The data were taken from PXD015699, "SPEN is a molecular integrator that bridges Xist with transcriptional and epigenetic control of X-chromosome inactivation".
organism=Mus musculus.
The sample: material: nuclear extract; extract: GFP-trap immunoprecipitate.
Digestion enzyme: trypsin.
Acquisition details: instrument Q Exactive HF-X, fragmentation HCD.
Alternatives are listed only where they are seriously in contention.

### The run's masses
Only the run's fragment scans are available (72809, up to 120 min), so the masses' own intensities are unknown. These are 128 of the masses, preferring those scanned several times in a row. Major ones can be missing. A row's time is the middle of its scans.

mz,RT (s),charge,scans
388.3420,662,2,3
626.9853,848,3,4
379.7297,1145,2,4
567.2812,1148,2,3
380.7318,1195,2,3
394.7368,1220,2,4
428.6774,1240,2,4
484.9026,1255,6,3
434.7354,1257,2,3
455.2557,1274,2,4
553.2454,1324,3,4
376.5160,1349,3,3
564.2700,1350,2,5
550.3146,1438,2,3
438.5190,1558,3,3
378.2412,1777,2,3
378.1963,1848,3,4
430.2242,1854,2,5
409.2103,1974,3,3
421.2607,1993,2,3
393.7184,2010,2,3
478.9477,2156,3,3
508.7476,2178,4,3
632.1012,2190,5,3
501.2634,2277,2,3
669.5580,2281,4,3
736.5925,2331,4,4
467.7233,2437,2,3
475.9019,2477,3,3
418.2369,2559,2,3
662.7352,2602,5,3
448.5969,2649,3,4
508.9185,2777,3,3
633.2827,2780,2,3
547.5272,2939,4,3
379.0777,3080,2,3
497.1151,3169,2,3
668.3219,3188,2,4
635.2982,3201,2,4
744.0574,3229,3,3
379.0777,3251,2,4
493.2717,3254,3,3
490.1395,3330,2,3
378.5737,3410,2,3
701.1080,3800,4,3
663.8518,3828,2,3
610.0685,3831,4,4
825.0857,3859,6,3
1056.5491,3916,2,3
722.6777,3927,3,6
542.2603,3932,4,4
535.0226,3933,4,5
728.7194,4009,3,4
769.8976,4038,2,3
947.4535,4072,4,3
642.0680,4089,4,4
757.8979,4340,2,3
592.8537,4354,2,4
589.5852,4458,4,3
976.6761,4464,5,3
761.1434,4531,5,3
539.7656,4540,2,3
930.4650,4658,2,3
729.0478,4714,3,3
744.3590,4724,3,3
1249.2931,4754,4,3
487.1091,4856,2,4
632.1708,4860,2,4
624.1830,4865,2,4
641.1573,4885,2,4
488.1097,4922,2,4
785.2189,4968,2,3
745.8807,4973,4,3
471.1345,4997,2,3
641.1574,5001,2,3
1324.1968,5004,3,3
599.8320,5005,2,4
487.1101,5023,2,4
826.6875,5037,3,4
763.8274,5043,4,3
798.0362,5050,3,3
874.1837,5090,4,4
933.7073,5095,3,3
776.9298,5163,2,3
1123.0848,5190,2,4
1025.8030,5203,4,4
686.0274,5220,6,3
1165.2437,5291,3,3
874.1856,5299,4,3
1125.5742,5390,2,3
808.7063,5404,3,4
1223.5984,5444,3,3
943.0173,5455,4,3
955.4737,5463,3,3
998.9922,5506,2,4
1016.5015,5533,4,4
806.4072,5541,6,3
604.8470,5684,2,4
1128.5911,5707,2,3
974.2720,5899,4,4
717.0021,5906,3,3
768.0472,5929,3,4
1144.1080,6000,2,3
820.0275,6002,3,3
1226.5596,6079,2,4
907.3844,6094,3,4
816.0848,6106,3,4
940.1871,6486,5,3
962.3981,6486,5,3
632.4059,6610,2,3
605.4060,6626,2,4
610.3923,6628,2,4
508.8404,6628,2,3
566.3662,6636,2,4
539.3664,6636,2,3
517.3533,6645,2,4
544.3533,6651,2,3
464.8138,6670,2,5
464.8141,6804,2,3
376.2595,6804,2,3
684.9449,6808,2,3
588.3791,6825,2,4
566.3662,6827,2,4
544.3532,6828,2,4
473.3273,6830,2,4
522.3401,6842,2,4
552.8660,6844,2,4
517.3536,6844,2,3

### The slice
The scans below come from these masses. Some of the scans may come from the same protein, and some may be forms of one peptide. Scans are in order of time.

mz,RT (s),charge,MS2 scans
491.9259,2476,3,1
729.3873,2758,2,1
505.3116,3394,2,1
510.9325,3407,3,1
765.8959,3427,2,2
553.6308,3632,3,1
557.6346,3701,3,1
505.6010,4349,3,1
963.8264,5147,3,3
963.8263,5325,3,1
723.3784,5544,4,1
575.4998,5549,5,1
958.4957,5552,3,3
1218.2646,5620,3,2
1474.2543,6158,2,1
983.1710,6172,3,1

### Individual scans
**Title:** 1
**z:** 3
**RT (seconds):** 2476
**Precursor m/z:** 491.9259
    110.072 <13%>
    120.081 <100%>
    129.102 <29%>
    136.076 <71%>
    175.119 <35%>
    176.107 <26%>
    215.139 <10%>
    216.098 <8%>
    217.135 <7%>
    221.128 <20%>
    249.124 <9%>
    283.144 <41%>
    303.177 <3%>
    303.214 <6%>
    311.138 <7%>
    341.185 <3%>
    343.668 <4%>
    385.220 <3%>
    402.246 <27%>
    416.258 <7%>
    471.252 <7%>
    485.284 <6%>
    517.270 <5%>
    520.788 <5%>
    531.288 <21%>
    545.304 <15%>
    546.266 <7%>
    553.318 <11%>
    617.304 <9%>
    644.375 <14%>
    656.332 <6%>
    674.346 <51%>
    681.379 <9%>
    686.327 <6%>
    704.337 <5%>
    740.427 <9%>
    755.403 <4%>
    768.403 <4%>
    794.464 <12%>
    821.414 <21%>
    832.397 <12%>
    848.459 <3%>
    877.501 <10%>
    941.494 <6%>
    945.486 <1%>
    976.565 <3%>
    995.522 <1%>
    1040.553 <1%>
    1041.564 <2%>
Ions assigned: 175.119 = y1; 553.318 = y4; 681.379 = y5; 794.464 = y6; 941.494 = y7; 471.252 = y7^2; 520.788 = y8^2; 249.124 = b2; 877.501 = y7-CH4SO; 976.565 = y8-CH4SO; 221.128 = a2; 110.072 = imm H; 120.081 = imm F
Best match: FTNAVM(+15.99)LQQHIR
Certainty: very strong, 99%
Next best: none close
Protein: Sal-like protein 4 (Sall4, Q8BX22)
Probable co-eluting peptide: M(+15.99)RLEASQLEGVAR [z=3] - 402.246 = y4; 531.288 = y5; 617.304 = b5; 644.375 = y6; 704.337 = b6; 832.397 = b7; 945.486 = b8

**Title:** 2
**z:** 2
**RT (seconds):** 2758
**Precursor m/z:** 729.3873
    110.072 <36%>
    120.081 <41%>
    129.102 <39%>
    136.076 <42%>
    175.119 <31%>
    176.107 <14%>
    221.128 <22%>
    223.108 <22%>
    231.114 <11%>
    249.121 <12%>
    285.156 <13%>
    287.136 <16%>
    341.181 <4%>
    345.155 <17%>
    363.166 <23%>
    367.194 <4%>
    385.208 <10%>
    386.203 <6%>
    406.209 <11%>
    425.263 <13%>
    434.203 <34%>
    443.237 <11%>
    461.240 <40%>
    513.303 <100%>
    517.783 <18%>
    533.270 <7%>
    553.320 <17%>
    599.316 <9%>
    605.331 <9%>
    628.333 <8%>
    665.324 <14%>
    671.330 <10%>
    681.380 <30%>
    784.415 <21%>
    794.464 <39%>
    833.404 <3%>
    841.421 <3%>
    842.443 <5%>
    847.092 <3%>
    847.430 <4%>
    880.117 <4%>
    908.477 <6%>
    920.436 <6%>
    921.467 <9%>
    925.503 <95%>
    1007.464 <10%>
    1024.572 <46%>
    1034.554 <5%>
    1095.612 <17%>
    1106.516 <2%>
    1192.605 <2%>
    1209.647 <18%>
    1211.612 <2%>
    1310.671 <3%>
Against scan 1, the neutral mass is about 16.00 Da lighter. The peaks in common include scan 1's b2, y1, y4, y5 and y6. Moved by the same mass: that scan's y7 to 925.503.
Ions assigned: 175.119 = y1; 425.263 = y3; 553.320 = y4; 681.380 = y5; 794.464 = y6; 925.503 = y7; 1024.572 = y8; 1095.612 = y9; 1209.647 = y10; 605.331 = y10^2; 249.121 = b2; 363.166 = b3; 434.203 = b4; 533.270 = b5; 908.477 = y7-NH3; 231.114 = b2-H2O; 345.155 = b3-H2O; 221.128 = a2; 406.209 = a4; 285.156 = int. NAV; 287.136 = int. TNA; 386.203 = int. TNAV; 110.072 = imm H; 120.081 = imm F
Best match: FTNAVMLQQHIR
Certainty: very strong, 99%
Next best: none close
Protein: Sal-like protein 4 (Sall4, Q8BX22)
Probable co-eluting peptide: RTGQPMIHIYLDKETGKPKGDATVSYEDPPTAK [z=5] - 443.237 = b4; 513.303 = y5; 628.333 = y6; 671.330 = b6; 784.415 = b7; 920.436 = y8; 921.467 = b8; 1007.464 = y9; 1034.554 = b9

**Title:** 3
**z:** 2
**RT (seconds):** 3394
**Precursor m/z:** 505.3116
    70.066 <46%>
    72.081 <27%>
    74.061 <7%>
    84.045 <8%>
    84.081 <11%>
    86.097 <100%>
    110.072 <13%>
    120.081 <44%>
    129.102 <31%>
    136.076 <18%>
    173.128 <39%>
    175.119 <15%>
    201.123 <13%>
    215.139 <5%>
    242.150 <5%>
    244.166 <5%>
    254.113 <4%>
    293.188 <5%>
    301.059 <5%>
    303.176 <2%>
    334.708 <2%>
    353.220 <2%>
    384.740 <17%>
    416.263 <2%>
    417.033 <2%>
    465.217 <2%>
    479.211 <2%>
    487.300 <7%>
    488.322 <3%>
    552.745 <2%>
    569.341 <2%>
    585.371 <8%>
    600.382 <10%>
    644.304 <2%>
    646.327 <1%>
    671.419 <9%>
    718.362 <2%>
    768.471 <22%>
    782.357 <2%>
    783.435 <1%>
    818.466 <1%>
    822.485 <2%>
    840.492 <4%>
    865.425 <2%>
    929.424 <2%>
Ions assigned: 175.119 = y1; 303.176 = y2; 416.263 = y3; 487.300 = y4; 600.382 = y5; 671.419 = y6; 768.471 = y7; 384.740 = y7^2; 242.150 = b3; 353.220 = int. ALPA; 70.066 = imm P; 84.045 = imm Q-NH3; 86.097 = imm L/I
Best match: GALPALALQR
Certainty: very strong, 99%
Next best: none close
Protein: Sal-like protein 4 (Sall4, Q8BX22)

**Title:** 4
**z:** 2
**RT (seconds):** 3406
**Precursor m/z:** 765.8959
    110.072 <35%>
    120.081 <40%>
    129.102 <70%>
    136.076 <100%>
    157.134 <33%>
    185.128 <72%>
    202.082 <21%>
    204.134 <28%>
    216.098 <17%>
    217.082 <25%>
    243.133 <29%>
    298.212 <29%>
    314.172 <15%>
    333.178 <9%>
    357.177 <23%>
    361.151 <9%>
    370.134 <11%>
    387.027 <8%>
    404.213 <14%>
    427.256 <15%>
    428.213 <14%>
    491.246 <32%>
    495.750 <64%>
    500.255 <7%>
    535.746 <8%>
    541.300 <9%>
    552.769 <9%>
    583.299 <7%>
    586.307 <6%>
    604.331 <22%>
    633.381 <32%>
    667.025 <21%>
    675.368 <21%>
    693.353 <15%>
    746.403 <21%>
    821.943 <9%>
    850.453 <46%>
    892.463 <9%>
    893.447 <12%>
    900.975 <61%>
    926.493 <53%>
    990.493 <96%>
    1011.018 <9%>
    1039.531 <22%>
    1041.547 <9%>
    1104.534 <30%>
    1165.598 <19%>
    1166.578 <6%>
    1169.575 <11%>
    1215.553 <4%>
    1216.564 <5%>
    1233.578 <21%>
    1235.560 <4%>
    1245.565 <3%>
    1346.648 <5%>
Ions assigned: 204.134 = y2; 333.178 = y3; 404.213 = y4; 491.246 = y5; 604.331 = y6; 675.368 = y7; 746.403 = y8; 893.447 = y9; 990.493 = y10; 495.750 = y10^2; 1104.534 = y11; 552.769 = y11^2; 1233.578 = y12; 185.128 = b2; 298.212 = b3; 427.256 = b4; 541.300 = b5; 129.102 = y1-H2O; 926.493 = y10-CH4SO; 1169.575 = y12-CH4SO; 157.134 = a2; 243.133 = int. IE; 314.172 = int. AIE; 357.177 = int. IEN; 428.213 = int. AIEN; 500.255 = int. PM(+15.99)AAL
Best match: LAIENPM(+15.99)AALSAEGK
Certainty: very strong, 99%
Next best: none close
Protein: Sal-like protein 4 (Sall4, Q8BX22)

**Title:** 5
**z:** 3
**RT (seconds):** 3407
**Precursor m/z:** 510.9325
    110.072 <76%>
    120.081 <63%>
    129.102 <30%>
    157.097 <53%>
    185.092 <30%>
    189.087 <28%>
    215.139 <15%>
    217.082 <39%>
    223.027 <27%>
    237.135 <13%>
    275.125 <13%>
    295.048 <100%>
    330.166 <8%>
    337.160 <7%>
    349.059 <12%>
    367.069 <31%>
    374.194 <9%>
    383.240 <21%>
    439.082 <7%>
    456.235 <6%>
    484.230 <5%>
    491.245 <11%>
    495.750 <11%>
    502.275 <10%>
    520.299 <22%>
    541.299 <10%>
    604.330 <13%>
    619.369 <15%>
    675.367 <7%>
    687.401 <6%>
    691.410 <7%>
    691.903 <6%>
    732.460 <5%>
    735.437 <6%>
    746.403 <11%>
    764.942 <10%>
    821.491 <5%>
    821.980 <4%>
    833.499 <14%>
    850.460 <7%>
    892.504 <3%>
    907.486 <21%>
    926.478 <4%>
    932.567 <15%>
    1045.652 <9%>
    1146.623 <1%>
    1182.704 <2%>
Same neutral mass as scan 4, in a different charge state and at about the same time. Recurring here: that scan's b5, y5, y6, y7, y8 and y10^2.
Ions assigned: 491.245 = y5; 604.330 = y6; 675.367 = y7; 746.403 = y8; 495.750 = y10^2; 541.299 = b5; 129.102 = y1-H2O
Best match: LAIENPM(+15.99)AALSAEGK
Certainty: strong, 90%
Next best: none close
Protein: Sal-like protein 4 (Sall4, Q8BX22)
Probable co-eluting peptide: SPSELFAQHIVTIVHHVK [z=4] - 185.092 = b2; 383.240 = y3; 520.299 = y4; 619.369 = y5; 833.499 = y7; 932.567 = y8; 1045.652 = y9; 1182.704 = y10

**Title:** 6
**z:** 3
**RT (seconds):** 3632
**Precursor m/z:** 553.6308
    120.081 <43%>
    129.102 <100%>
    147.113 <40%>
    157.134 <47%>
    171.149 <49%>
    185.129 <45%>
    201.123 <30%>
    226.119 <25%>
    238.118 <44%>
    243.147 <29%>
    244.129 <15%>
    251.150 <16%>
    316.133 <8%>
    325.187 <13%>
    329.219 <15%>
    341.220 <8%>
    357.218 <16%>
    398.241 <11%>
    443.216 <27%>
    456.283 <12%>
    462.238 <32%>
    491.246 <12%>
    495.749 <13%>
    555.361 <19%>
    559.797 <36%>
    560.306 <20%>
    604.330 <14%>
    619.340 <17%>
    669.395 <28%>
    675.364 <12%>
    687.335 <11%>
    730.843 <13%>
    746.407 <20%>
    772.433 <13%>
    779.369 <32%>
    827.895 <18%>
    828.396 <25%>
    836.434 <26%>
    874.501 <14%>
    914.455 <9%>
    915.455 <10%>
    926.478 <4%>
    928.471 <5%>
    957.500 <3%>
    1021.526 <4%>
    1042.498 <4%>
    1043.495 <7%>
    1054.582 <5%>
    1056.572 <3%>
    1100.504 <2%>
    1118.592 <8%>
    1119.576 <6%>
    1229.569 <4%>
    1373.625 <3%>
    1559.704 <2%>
Against scan 4, the neutral mass is about 128.09 Da heavier. Shared peaks include that scan's y5, y6, y7, y8 and y10^2. Moved by the same mass: that scan's b5 to 669.395 (b6 here).
Ions assigned: 147.113 = y1; 491.246 = y5; 604.330 = y6; 675.364 = y7; 746.407 = y8; 495.749 = y10^2; 669.395 = b6; 129.102 = y1-H2O; 619.340 = b12-H2O^2
Best match: KLAIENPM(+15.99)AALSAEGK
Certainty: strong, 90%
Next best: none close
Protein: Sal-like protein 4 (Sall4, Q8BX22)

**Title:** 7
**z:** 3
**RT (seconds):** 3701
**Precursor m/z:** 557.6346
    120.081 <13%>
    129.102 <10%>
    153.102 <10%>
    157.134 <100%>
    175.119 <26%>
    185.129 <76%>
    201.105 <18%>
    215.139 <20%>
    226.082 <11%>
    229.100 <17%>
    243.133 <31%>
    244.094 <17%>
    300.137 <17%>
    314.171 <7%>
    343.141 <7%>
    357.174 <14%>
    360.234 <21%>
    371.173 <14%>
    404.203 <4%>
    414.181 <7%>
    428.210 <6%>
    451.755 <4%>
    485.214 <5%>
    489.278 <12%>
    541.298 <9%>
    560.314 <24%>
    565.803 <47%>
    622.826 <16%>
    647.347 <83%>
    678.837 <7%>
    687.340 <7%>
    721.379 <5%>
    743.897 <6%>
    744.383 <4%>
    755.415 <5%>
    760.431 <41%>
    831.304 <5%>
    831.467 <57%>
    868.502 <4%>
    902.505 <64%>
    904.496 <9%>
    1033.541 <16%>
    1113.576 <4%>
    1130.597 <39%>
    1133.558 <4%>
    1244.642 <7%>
Relative to scan 4, the neutral mass is about 140.10 Da heavier. Recurring here: that scan's b2 and b5. Moved by the same mass, divided by the ion's charge: scan 4's y9 to 1033.541 (y10 here), y10 to 1130.597 (y11 here), y10^2 to 565.803 (y11^2 here), y11 to 1244.642 (y12 here), y11^2 to 622.826 (y12^2 here).
Ions assigned: 175.119 = y1; 360.234 = y3; 489.278 = y4; 560.314 = y5; 647.347 = y6; 760.431 = y7; 831.467 = y8; 902.505 = y9; 451.755 = y9^2; 1033.541 = y10; 1130.597 = y11; 565.803 = y11^2; 1244.642 = y12; 622.826 = y12^2; 687.340 = y13^2; 185.129 = b2; 541.298 = b5; 1113.576 = y11-NH3; 678.837 = y13-NH3^2; 157.134 = a2; 201.105 = int. PM-CO; 215.139 = int. IE-CO; 226.082 = int. EN-H2O; 229.100 = int. PM; 243.133 = int. IE; 244.094 = int. EN; 300.137 = int. PMA; 314.171 = int. AIE; 343.141 = int. NPM; 357.174 = int. IEN; 371.173 = int. PMAA; 414.181 = int. NPMA; 428.210 = int. AIEN
Best match: LAIENPMAALSAEGKR
Certainty: very strong, 99%
Next best: none close
Protein: Sal-like protein 4 (Sall4, Q8BX22)

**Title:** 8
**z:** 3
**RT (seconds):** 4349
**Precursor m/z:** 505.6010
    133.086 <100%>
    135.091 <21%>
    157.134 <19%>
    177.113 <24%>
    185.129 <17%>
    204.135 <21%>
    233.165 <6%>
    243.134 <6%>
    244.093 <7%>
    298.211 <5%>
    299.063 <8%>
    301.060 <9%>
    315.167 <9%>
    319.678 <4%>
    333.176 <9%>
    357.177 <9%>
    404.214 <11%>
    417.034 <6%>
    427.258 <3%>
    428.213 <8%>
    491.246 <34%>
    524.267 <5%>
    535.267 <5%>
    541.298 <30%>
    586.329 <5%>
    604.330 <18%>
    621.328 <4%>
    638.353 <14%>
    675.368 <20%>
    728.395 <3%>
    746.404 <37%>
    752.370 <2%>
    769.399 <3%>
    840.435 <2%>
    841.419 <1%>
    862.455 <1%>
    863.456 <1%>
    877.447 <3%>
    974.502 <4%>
Relative to scan 5, this peptide measures about 15.99 Da lighter. Shared peaks include that scan's b5, y5, y6, y7 and y8.
Ions assigned: 204.135 = y2; 333.176 = y3; 404.214 = y4; 491.246 = y5; 604.330 = y6; 675.368 = y7; 746.404 = y8; 877.447 = y9; 974.502 = y10; 185.129 = b2; 298.211 = b3; 427.258 = b4; 541.298 = b5; 638.353 = b6; 769.399 = b7; 840.435 = b8; 315.167 = y3-H2O; 728.395 = y8-H2O; 524.267 = b5-NH3; 621.328 = b6-NH3; 752.370 = b7-NH3; 157.134 = a2; 243.134 = int. IE; 244.093 = int. EN; 357.177 = int. IEN; 428.213 = int. AIEN
Best match: LAIENPMAALSAEGK
Certainty: very strong, 99%
Next best: none close
Protein: Sal-like protein 4 (Sall4, Q8BX22)

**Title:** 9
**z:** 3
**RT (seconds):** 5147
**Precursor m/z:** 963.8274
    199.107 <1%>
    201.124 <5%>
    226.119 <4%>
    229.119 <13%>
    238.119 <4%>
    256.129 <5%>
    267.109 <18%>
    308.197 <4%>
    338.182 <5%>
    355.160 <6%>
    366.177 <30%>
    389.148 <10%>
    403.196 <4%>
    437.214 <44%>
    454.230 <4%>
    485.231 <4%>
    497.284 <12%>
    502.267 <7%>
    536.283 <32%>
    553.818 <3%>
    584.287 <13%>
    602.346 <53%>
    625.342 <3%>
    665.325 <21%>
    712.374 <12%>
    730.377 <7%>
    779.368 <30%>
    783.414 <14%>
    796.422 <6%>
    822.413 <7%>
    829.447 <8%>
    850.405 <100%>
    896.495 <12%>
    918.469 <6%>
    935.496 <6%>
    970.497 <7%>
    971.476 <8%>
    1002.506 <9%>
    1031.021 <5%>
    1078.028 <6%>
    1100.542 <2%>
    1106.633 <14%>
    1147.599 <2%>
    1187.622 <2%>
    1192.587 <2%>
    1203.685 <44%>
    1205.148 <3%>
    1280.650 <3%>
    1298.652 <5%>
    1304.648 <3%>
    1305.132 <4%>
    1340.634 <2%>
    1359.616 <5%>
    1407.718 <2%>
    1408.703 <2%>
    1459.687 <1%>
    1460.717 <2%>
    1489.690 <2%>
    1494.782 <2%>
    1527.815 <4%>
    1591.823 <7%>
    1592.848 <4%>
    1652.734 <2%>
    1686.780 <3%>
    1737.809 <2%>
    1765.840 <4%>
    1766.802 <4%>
Ions assigned: 497.284 = y4; 625.342 = y5; 712.374 = y6; 783.414 = y7; 896.495 = y8; 1106.633 = y10; 553.818 = y10^2; 1203.685 = y11; 602.346 = y11^2; 1494.782 = y14; 1591.823 = y15; 796.422 = y15^2; 1002.506 = y19^2; 1031.021 = y20^2; 229.119 = b2; 730.377 = b7; 829.447 = b8; 1298.652 = b13; 1686.780 = b17; 1765.840 = b18-H2O; 201.124 = a2; 238.119 = int. PGT-H2O; 256.129 = int. PGT; 308.197 = int. PPL; 389.148 = int. PSGM(+15.99); 403.196 = int. PGTF; 502.267 = int. PGTFV
Best match: VEVPGTFVGPPSMPSGM(+15.99)PPLLASQPQPR
Certainty: very strong, 99%
Next best: none close
Protein: Sal-like protein 4 (Sall4, Q8BX22)

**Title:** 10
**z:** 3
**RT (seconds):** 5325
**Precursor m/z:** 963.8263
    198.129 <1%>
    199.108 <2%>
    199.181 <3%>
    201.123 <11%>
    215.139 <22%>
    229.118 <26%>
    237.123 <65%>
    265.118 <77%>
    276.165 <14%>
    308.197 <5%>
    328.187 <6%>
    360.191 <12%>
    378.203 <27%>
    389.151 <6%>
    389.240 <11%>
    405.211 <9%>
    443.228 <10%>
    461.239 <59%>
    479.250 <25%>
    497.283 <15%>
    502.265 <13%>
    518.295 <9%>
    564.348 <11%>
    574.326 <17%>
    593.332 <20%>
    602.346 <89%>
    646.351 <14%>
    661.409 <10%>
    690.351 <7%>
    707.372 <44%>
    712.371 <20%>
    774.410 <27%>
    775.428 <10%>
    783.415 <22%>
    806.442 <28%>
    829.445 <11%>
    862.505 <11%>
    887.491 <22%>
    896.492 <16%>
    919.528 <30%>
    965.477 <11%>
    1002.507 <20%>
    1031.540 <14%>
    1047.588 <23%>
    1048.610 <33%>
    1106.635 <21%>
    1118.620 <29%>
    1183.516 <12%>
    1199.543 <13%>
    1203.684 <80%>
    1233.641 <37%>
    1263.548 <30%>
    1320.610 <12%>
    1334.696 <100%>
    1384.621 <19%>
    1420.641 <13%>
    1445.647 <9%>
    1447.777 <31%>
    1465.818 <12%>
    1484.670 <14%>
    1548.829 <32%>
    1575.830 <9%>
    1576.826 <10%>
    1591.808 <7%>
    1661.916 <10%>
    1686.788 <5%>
The same precursor as scan 9, but 3 min later. A modification may sit on another residue here, which would move the fragments between the two sites. Shared peaks include that scan's y4, y6, y7, y8, y10, y11, y11^2 and y19^2.
Ions assigned: 497.283 = y4; 712.371 = y6; 783.415 = y7; 896.492 = y8; 1106.635 = y10; 1203.684 = y11; 602.346 = y11^2; 1575.830 = y15; 1002.507 = y19^2; 229.118 = b2; 328.187 = b3; 829.445 = b8; 1686.788 = b17; 201.123 = a2; 308.197 = int. PPL; 389.151 = int. M(+15.99)PSG; 405.211 = int. GTFV; 502.265 = int. PGTFV; 1576.826 = y15 M+1
Best match: VEVPGTFVGPPSM(+15.99)PSGMPPLLASQPQPR
Certainty: moderate, 75%
Next best: VEVPGTFVGPPSMPSGM(+15.99)PPLLASQPQPR (very weak, 15%)
Protein: Sal-like protein 4 (Sall4, Q8BX22)

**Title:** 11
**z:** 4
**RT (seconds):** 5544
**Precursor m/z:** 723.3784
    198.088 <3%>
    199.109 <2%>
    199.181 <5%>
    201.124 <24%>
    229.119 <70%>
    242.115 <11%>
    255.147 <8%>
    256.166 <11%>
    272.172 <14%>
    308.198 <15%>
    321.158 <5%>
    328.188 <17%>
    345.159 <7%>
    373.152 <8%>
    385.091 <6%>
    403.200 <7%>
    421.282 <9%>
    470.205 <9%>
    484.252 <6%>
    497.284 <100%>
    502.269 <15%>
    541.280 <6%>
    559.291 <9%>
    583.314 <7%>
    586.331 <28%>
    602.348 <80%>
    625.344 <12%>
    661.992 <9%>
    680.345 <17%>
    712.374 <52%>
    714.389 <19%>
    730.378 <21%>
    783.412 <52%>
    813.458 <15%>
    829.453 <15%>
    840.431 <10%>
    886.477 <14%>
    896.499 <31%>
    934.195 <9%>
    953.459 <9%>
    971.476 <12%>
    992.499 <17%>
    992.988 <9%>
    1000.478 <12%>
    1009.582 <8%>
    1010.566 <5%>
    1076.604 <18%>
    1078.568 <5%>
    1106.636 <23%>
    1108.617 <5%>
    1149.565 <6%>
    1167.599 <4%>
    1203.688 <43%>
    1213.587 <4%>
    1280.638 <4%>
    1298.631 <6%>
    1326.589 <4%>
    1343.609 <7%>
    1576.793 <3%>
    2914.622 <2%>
Ions assigned: 272.172 = y2; 497.284 = y4; 625.344 = y5; 712.374 = y6; 783.412 = y7; 896.499 = y8; 1009.582 = y9; 1106.636 = y10; 1203.688 = y11; 602.348 = y11^2; 229.119 = b2; 328.188 = b3; 583.314 = b6; 730.378 = b7; 829.453 = b8; 886.477 = b9; 1167.599 = b12; 255.147 = y2-NH3; 1280.638 = b13-H2O; 201.124 = a2; 242.115 = int. PSG; 308.198 = int. PPL; 373.152 = int. MPSG; 403.200 = int. PGTF; 421.282 = int. PPLL; 502.269 = int. PGTFV; 559.291 = int. PGTFVG
Best match: VEVPGTFVGPPSMPSGM(+15.99)PPLLASQPQPR with an M+1 precursor
Certainty: moderate, 80%
Next best: VEVPGTFVGPPSMP(+15.99)SGMPPLLASQPQPR with an M+1 precursor (very weak, 5%); other (very weak, 15%)
Protein: Sal-like protein 4 (Sall4, Q8BX22)

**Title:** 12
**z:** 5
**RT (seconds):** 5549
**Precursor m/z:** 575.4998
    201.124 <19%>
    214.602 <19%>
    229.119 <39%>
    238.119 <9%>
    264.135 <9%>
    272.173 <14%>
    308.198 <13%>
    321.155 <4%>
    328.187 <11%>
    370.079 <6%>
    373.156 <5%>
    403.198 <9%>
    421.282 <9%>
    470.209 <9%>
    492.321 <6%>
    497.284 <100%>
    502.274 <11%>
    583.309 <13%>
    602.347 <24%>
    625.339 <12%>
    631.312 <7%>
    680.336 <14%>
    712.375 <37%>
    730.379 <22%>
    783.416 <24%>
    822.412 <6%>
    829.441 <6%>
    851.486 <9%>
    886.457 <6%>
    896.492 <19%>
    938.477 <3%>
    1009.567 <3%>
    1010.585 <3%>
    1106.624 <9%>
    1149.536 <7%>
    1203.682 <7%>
Relative to scan 9, this peptide measures about 16.00 Da lighter. Shared peaks include scan 9's y4, y5, y6, y7, y8, y10, y11 and y11^2.
Ions assigned: 272.173 = y2; 497.284 = y4; 625.339 = y5; 712.375 = y6; 783.416 = y7; 896.492 = y8; 1009.567 = y9; 1106.624 = y10; 1203.682 = y11; 602.347 = y11^2; 229.119 = b2; 328.187 = b3; 583.309 = b6; 730.379 = b7; 829.441 = b8; 886.457 = b9; 201.124 = a2; 308.198 = int. PPL; 373.156 = int. MPSG; 403.198 = int. PGTF; 421.282 = int. PPLL; 470.209 = int. PSGMP; 492.321 = int. PPLLA
Best match: VEVPGTFVGPPSMPSGMPPLLASQPQPR
Certainty: very strong, 99%
Next best: none close
Protein: Sal-like protein 4 (Sall4, Q8BX22)

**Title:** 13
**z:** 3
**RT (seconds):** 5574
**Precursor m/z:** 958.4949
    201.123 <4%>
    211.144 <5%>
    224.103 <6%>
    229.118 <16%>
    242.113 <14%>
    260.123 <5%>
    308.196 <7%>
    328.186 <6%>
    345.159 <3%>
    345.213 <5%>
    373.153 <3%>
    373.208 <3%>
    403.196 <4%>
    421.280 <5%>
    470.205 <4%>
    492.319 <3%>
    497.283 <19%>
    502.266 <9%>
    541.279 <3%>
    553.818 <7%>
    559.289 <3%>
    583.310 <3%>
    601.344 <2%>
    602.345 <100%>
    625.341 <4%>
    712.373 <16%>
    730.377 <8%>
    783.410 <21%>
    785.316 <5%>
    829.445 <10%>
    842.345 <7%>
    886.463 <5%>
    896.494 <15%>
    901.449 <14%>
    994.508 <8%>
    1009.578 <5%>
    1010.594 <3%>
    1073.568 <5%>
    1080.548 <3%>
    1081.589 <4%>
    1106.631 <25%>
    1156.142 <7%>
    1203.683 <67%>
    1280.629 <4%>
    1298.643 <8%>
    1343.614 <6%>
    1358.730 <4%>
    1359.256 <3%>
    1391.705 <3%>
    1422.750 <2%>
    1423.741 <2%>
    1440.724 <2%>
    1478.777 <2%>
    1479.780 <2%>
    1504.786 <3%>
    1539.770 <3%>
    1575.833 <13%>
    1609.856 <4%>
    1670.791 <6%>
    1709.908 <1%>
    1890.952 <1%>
Same neutral mass as scan 12, in a different charge state and at about the same time. Shared peaks include scan 12's y5, y6, y7, y8, y9, y10, y11 and y11^2.
Ions assigned: 497.283 = y4; 625.341 = y5; 712.373 = y6; 783.410 = y7; 896.494 = y8; 1009.578 = y9; 1106.631 = y10; 553.818 = y10^2; 1203.683 = y11; 602.345 = y11^2; 1478.777 = y14; 1575.833 = y15; 1890.952 = y18; 994.508 = y19^2; 229.118 = b2; 328.186 = b3; 583.310 = b6; 730.377 = b7; 829.445 = b8; 886.463 = b9; 1298.643 = b13; 1670.791 = b17; 1280.629 = b13-H2O; 201.123 = a2; 211.144 = int. PL; 224.103 = int. PSG-H2O; 242.113 = int. PSG; 308.196 = int. PPL; 373.153 = int. MPSG; 403.196 = int. PGTF; 421.280 = int. PPLL; 470.205 = int. PSGMP; 492.319 = int. PPLLA; 502.266 = int. PGTFV; 559.289 = int. PGTFVG; 1479.780 = y14 M+1
Best match: VEVPGTFVGPPSMPSGMPPLLASQPQPR
Certainty: very strong, 99%
Next best: none close
Protein: Sal-like protein 4 (Sall4, Q8BX22)

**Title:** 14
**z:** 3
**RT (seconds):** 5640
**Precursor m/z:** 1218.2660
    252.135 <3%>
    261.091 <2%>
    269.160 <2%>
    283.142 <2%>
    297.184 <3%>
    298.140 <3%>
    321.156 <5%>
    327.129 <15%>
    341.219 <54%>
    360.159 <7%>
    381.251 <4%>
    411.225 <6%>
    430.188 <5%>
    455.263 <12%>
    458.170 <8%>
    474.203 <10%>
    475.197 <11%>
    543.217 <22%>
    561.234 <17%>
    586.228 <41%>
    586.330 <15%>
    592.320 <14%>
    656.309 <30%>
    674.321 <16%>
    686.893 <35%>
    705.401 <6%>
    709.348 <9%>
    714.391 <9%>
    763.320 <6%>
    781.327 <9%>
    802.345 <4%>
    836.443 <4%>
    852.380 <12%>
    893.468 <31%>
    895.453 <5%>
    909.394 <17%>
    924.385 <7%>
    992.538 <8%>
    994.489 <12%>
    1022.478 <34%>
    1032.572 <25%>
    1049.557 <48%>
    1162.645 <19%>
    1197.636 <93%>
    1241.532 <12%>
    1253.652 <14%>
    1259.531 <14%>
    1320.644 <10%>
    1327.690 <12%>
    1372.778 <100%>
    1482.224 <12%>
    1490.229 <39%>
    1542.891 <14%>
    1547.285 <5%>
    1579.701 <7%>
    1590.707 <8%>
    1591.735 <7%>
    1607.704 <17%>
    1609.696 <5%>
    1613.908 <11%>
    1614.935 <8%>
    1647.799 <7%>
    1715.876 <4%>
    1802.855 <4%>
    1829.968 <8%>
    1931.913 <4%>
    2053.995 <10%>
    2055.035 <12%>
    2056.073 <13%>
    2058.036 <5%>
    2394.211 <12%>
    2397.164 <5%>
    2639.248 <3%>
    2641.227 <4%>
Ions assigned: 341.219 = y3; 455.263 = y4; 592.320 = y5; 705.401 = y6; 836.443 = y7; 893.468 = y8; 992.538 = y9; 1049.557 = y10; 1162.645 = y11; 1372.778 = y13; 686.893 = y13^2; 1542.891 = y15; 1613.908 = y16; 1829.968 = y18; 2056.073 = y20; 2394.211 = y24; 1197.636 = y24^2; 1490.229 = y29^2; 360.159 = b3; 474.203 = b5; 561.234 = b6; 674.321 = b7; 1259.531 = b12; 543.217 = b6-H2O; 656.309 = b7-H2O; 1241.532 = b12-H2O; 1579.701 = b16-H2O; 1647.799 = b33-H2O^2; 252.135 = int. PGP; 283.142 = int. QPG; 327.129 = int. PND; 381.251 = int. GLPL; 458.170 = int. PNDM; 586.228 = int. PNDMQ
Best match: DLMGGSLPNDMQPGPSPESEAGLPLLGVGMIHNPPK
Certainty: very strong, 99%
Next best: none close
Protein: Sal-like protein 4 (Sall4, Q8BX22)

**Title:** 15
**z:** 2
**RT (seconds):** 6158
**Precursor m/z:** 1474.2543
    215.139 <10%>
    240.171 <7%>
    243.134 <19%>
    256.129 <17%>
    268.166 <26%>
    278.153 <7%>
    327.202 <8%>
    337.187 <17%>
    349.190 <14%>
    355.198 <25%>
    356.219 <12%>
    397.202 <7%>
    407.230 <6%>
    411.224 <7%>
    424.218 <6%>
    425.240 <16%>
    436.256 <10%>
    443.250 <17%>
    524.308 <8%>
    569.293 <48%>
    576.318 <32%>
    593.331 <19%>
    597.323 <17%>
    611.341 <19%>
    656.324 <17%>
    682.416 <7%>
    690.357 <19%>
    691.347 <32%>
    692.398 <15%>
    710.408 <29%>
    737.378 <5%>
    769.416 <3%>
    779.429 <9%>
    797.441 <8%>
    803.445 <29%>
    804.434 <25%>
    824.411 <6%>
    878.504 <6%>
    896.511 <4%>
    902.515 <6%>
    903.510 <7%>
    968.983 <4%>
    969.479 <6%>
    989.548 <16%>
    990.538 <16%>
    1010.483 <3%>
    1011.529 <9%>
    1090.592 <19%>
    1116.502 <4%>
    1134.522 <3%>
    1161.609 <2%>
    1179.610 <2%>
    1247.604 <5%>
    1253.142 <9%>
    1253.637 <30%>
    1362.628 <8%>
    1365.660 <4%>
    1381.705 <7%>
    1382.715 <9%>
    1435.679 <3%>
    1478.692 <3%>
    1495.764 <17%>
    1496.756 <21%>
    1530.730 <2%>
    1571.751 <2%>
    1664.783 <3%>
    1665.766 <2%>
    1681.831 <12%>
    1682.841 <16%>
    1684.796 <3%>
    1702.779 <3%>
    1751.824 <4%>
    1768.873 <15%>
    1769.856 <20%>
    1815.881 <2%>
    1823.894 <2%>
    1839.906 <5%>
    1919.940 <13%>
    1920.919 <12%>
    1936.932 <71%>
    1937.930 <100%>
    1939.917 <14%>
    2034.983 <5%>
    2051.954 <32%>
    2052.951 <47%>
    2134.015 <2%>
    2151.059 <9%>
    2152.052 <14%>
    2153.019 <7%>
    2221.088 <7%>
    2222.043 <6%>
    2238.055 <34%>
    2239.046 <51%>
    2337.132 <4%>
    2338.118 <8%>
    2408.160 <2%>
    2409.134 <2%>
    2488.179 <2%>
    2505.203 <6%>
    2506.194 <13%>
Ions assigned: 278.153 = y2; 349.190 = y3; 576.318 = y6; 690.357 = y7; 803.445 = y8; 902.515 = y9; 989.548 = y10; 1090.592 = y11; 1253.637 = y12; 1381.705 = y13; 1495.764 = y14; 1681.831 = y15; 1768.873 = y16; 1839.906 = y17; 1936.932 = y18; 968.983 = y18^2; 2051.954 = y19; 2151.059 = y20; 2238.055 = y21; 2337.132 = y22; 2408.160 = y23; 1253.142 = y24^2; 243.134 = b2; 356.219 = b3; 443.250 = b4; 611.341 = b6; 710.408 = b7; 797.441 = b8; 896.511 = b9; 1011.529 = b10; 1179.610 = b12; 1664.783 = y15-NH3; 1751.824 = y16-NH3; 1919.940 = y18-NH3; 2034.983 = y19-NH3; 2134.015 = y20-NH3; 2221.088 = y21-NH3; 2488.179 = y24-NH3; 425.240 = b4-H2O; 593.331 = b6-H2O; 692.398 = b7-H2O; 779.429 = b8-H2O; 878.504 = b9-H2O; 1161.609 = b12-H2O; 215.139 = a2; 682.416 = a7; 256.129 = int. SPA; 268.166 = int. PAV; 327.202 = int. VLN; 355.198 = int. SPAV; 569.293 = int. PAVSVD; 903.510 = y9 M+1; 969.479 = y18^2 M+1; 1382.715 = y13 M+1; 1496.756 = y14 M+1; 1682.841 = y15 M+1; 1937.930 = y18 M+1; 2052.951 = y19 M+1; 2152.052 = y20 M+1; 2239.046 = y21 M+1; 2338.118 = y22 M+1
Best match: ELLSPAVSVDPASWNQYTSVLNGGLAMK
Certainty: very strong, 99%
Next best: none close
Protein: Sal-like protein 4 (Sall4, Q8BX22)

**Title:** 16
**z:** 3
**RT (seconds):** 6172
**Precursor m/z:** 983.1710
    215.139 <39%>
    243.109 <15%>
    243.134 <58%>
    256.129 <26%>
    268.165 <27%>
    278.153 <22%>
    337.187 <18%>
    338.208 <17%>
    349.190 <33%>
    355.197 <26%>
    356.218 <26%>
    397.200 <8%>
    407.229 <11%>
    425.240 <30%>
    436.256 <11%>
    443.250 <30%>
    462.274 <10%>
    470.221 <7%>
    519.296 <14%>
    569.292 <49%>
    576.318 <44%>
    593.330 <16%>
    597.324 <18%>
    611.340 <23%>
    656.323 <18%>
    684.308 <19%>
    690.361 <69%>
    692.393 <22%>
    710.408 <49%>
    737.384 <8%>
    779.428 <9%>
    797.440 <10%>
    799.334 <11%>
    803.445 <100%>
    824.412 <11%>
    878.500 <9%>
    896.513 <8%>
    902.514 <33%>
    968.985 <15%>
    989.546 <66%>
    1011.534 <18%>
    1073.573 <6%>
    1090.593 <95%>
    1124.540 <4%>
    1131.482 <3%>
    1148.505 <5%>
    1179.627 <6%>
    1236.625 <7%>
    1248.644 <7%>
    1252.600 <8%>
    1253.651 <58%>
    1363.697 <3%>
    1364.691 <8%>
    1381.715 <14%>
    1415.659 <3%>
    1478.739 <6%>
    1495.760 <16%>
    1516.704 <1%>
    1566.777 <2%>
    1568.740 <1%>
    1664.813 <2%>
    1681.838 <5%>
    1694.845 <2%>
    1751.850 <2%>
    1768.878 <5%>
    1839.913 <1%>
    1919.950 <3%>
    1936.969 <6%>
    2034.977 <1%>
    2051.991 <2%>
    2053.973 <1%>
Same neutral mass as scan 15, at another charge and at about the same time. Shared peaks include that scan's y13, y14, y15, y16, y17, y18, y18^2 and y19.
Ions assigned: 278.153 = y2; 349.190 = y3; 462.274 = y4; 519.296 = y5; 576.318 = y6; 690.361 = y7; 803.445 = y8; 902.514 = y9; 989.546 = y10; 1090.593 = y11; 1253.651 = y12; 1381.715 = y13; 1495.760 = y14; 1681.838 = y15; 1768.878 = y16; 1839.913 = y17; 1936.969 = y18; 968.985 = y18^2; 2051.991 = y19; 243.134 = b2; 356.218 = b3; 443.250 = b4; 611.340 = b6; 710.408 = b7; 797.440 = b8; 896.513 = b9; 1011.534 = b10; 1179.627 = b12; 1566.777 = b15; 1694.845 = b16; 1073.573 = y11-NH3; 1236.625 = y12-NH3; 1363.697 = y13-H2O; 1364.691 = y13-NH3; 1478.739 = y14-NH3; 1664.813 = y15-NH3; 1751.850 = y16-NH3; 2034.977 = y19-NH3; 338.208 = b3-H2O; 425.240 = b4-H2O; 593.330 = b6-H2O; 692.393 = b7-H2O; 779.428 = b8-H2O; 878.500 = b9-H2O; 1248.644 = b13-H2O; 215.139 = a2; 243.109 = int. NQ; 256.129 = int. SPA; 268.165 = int. PAV; 355.197 = int. SPAV; 569.292 = int. PAVSVD; 684.308 = int. PASWNQ
Best match: ELLSPAVSVDPASWNQYTSVLNGGLAMK
Certainty: very strong, 99%
Next best: none close
Protein: Sal-like protein 4 (Sall4, Q8BX22)

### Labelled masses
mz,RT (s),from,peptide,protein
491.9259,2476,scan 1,FTNAVM(+15.99)LQQHIR,Sall4
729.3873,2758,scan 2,FTNAVMLQQHIR,Sall4
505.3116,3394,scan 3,GALPALALQR,Sall4
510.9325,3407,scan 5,LAIENPM(+15.99)AALSAEGK,Sall4
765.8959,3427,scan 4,LAIENPM(+15.99)AALSAEGK,Sall4
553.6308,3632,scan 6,KLAIENPM(+15.99)AALSAEGK,Sall4
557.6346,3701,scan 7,LAIENPMAALSAEGKR,Sall4
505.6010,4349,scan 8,LAIENPMAALSAEGK,Sall4
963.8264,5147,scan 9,VEVPGTFVGPPSMPSGM(+15.99)PPLLASQPQPR,Sall4
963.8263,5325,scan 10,VEVPGTFVGPPSM(+15.99)PSGMPPLLASQPQPR (site uncertain),Sall4
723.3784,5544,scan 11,VEVPGTFVGPPSMPSGM(+15.99)PPLLASQPQPR with an M+1 precursor (site uncertain),Sall4
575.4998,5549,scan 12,VEVPGTFVGPPSMPSGMPPLLASQPQPR,Sall4
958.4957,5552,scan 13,VEVPGTFVGPPSMPSGMPPLLASQPQPR,Sall4
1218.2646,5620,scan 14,DLMGGSLPNDMQPGPSPESEAGLPLLGVGMIHNPPK,Sall4
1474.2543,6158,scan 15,ELLSPAVSVDPASWNQYTSVLNGGLAMK,Sall4
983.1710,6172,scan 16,ELLSPAVSVDPASWNQYTSVLNGGLAMK,Sall4

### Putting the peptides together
- Scans 1, 2, 3, 4, 5, 6, 7, 8, 9, 10, 11, 12, 13, 14, 15 and 16: 8 peptides of Sal-like protein 4 (Sall4, Q8BX22). These scans cover residues 504-539, 642-653, 743-752, 847-874, 942-958 and 966-993 of its 1067 residues.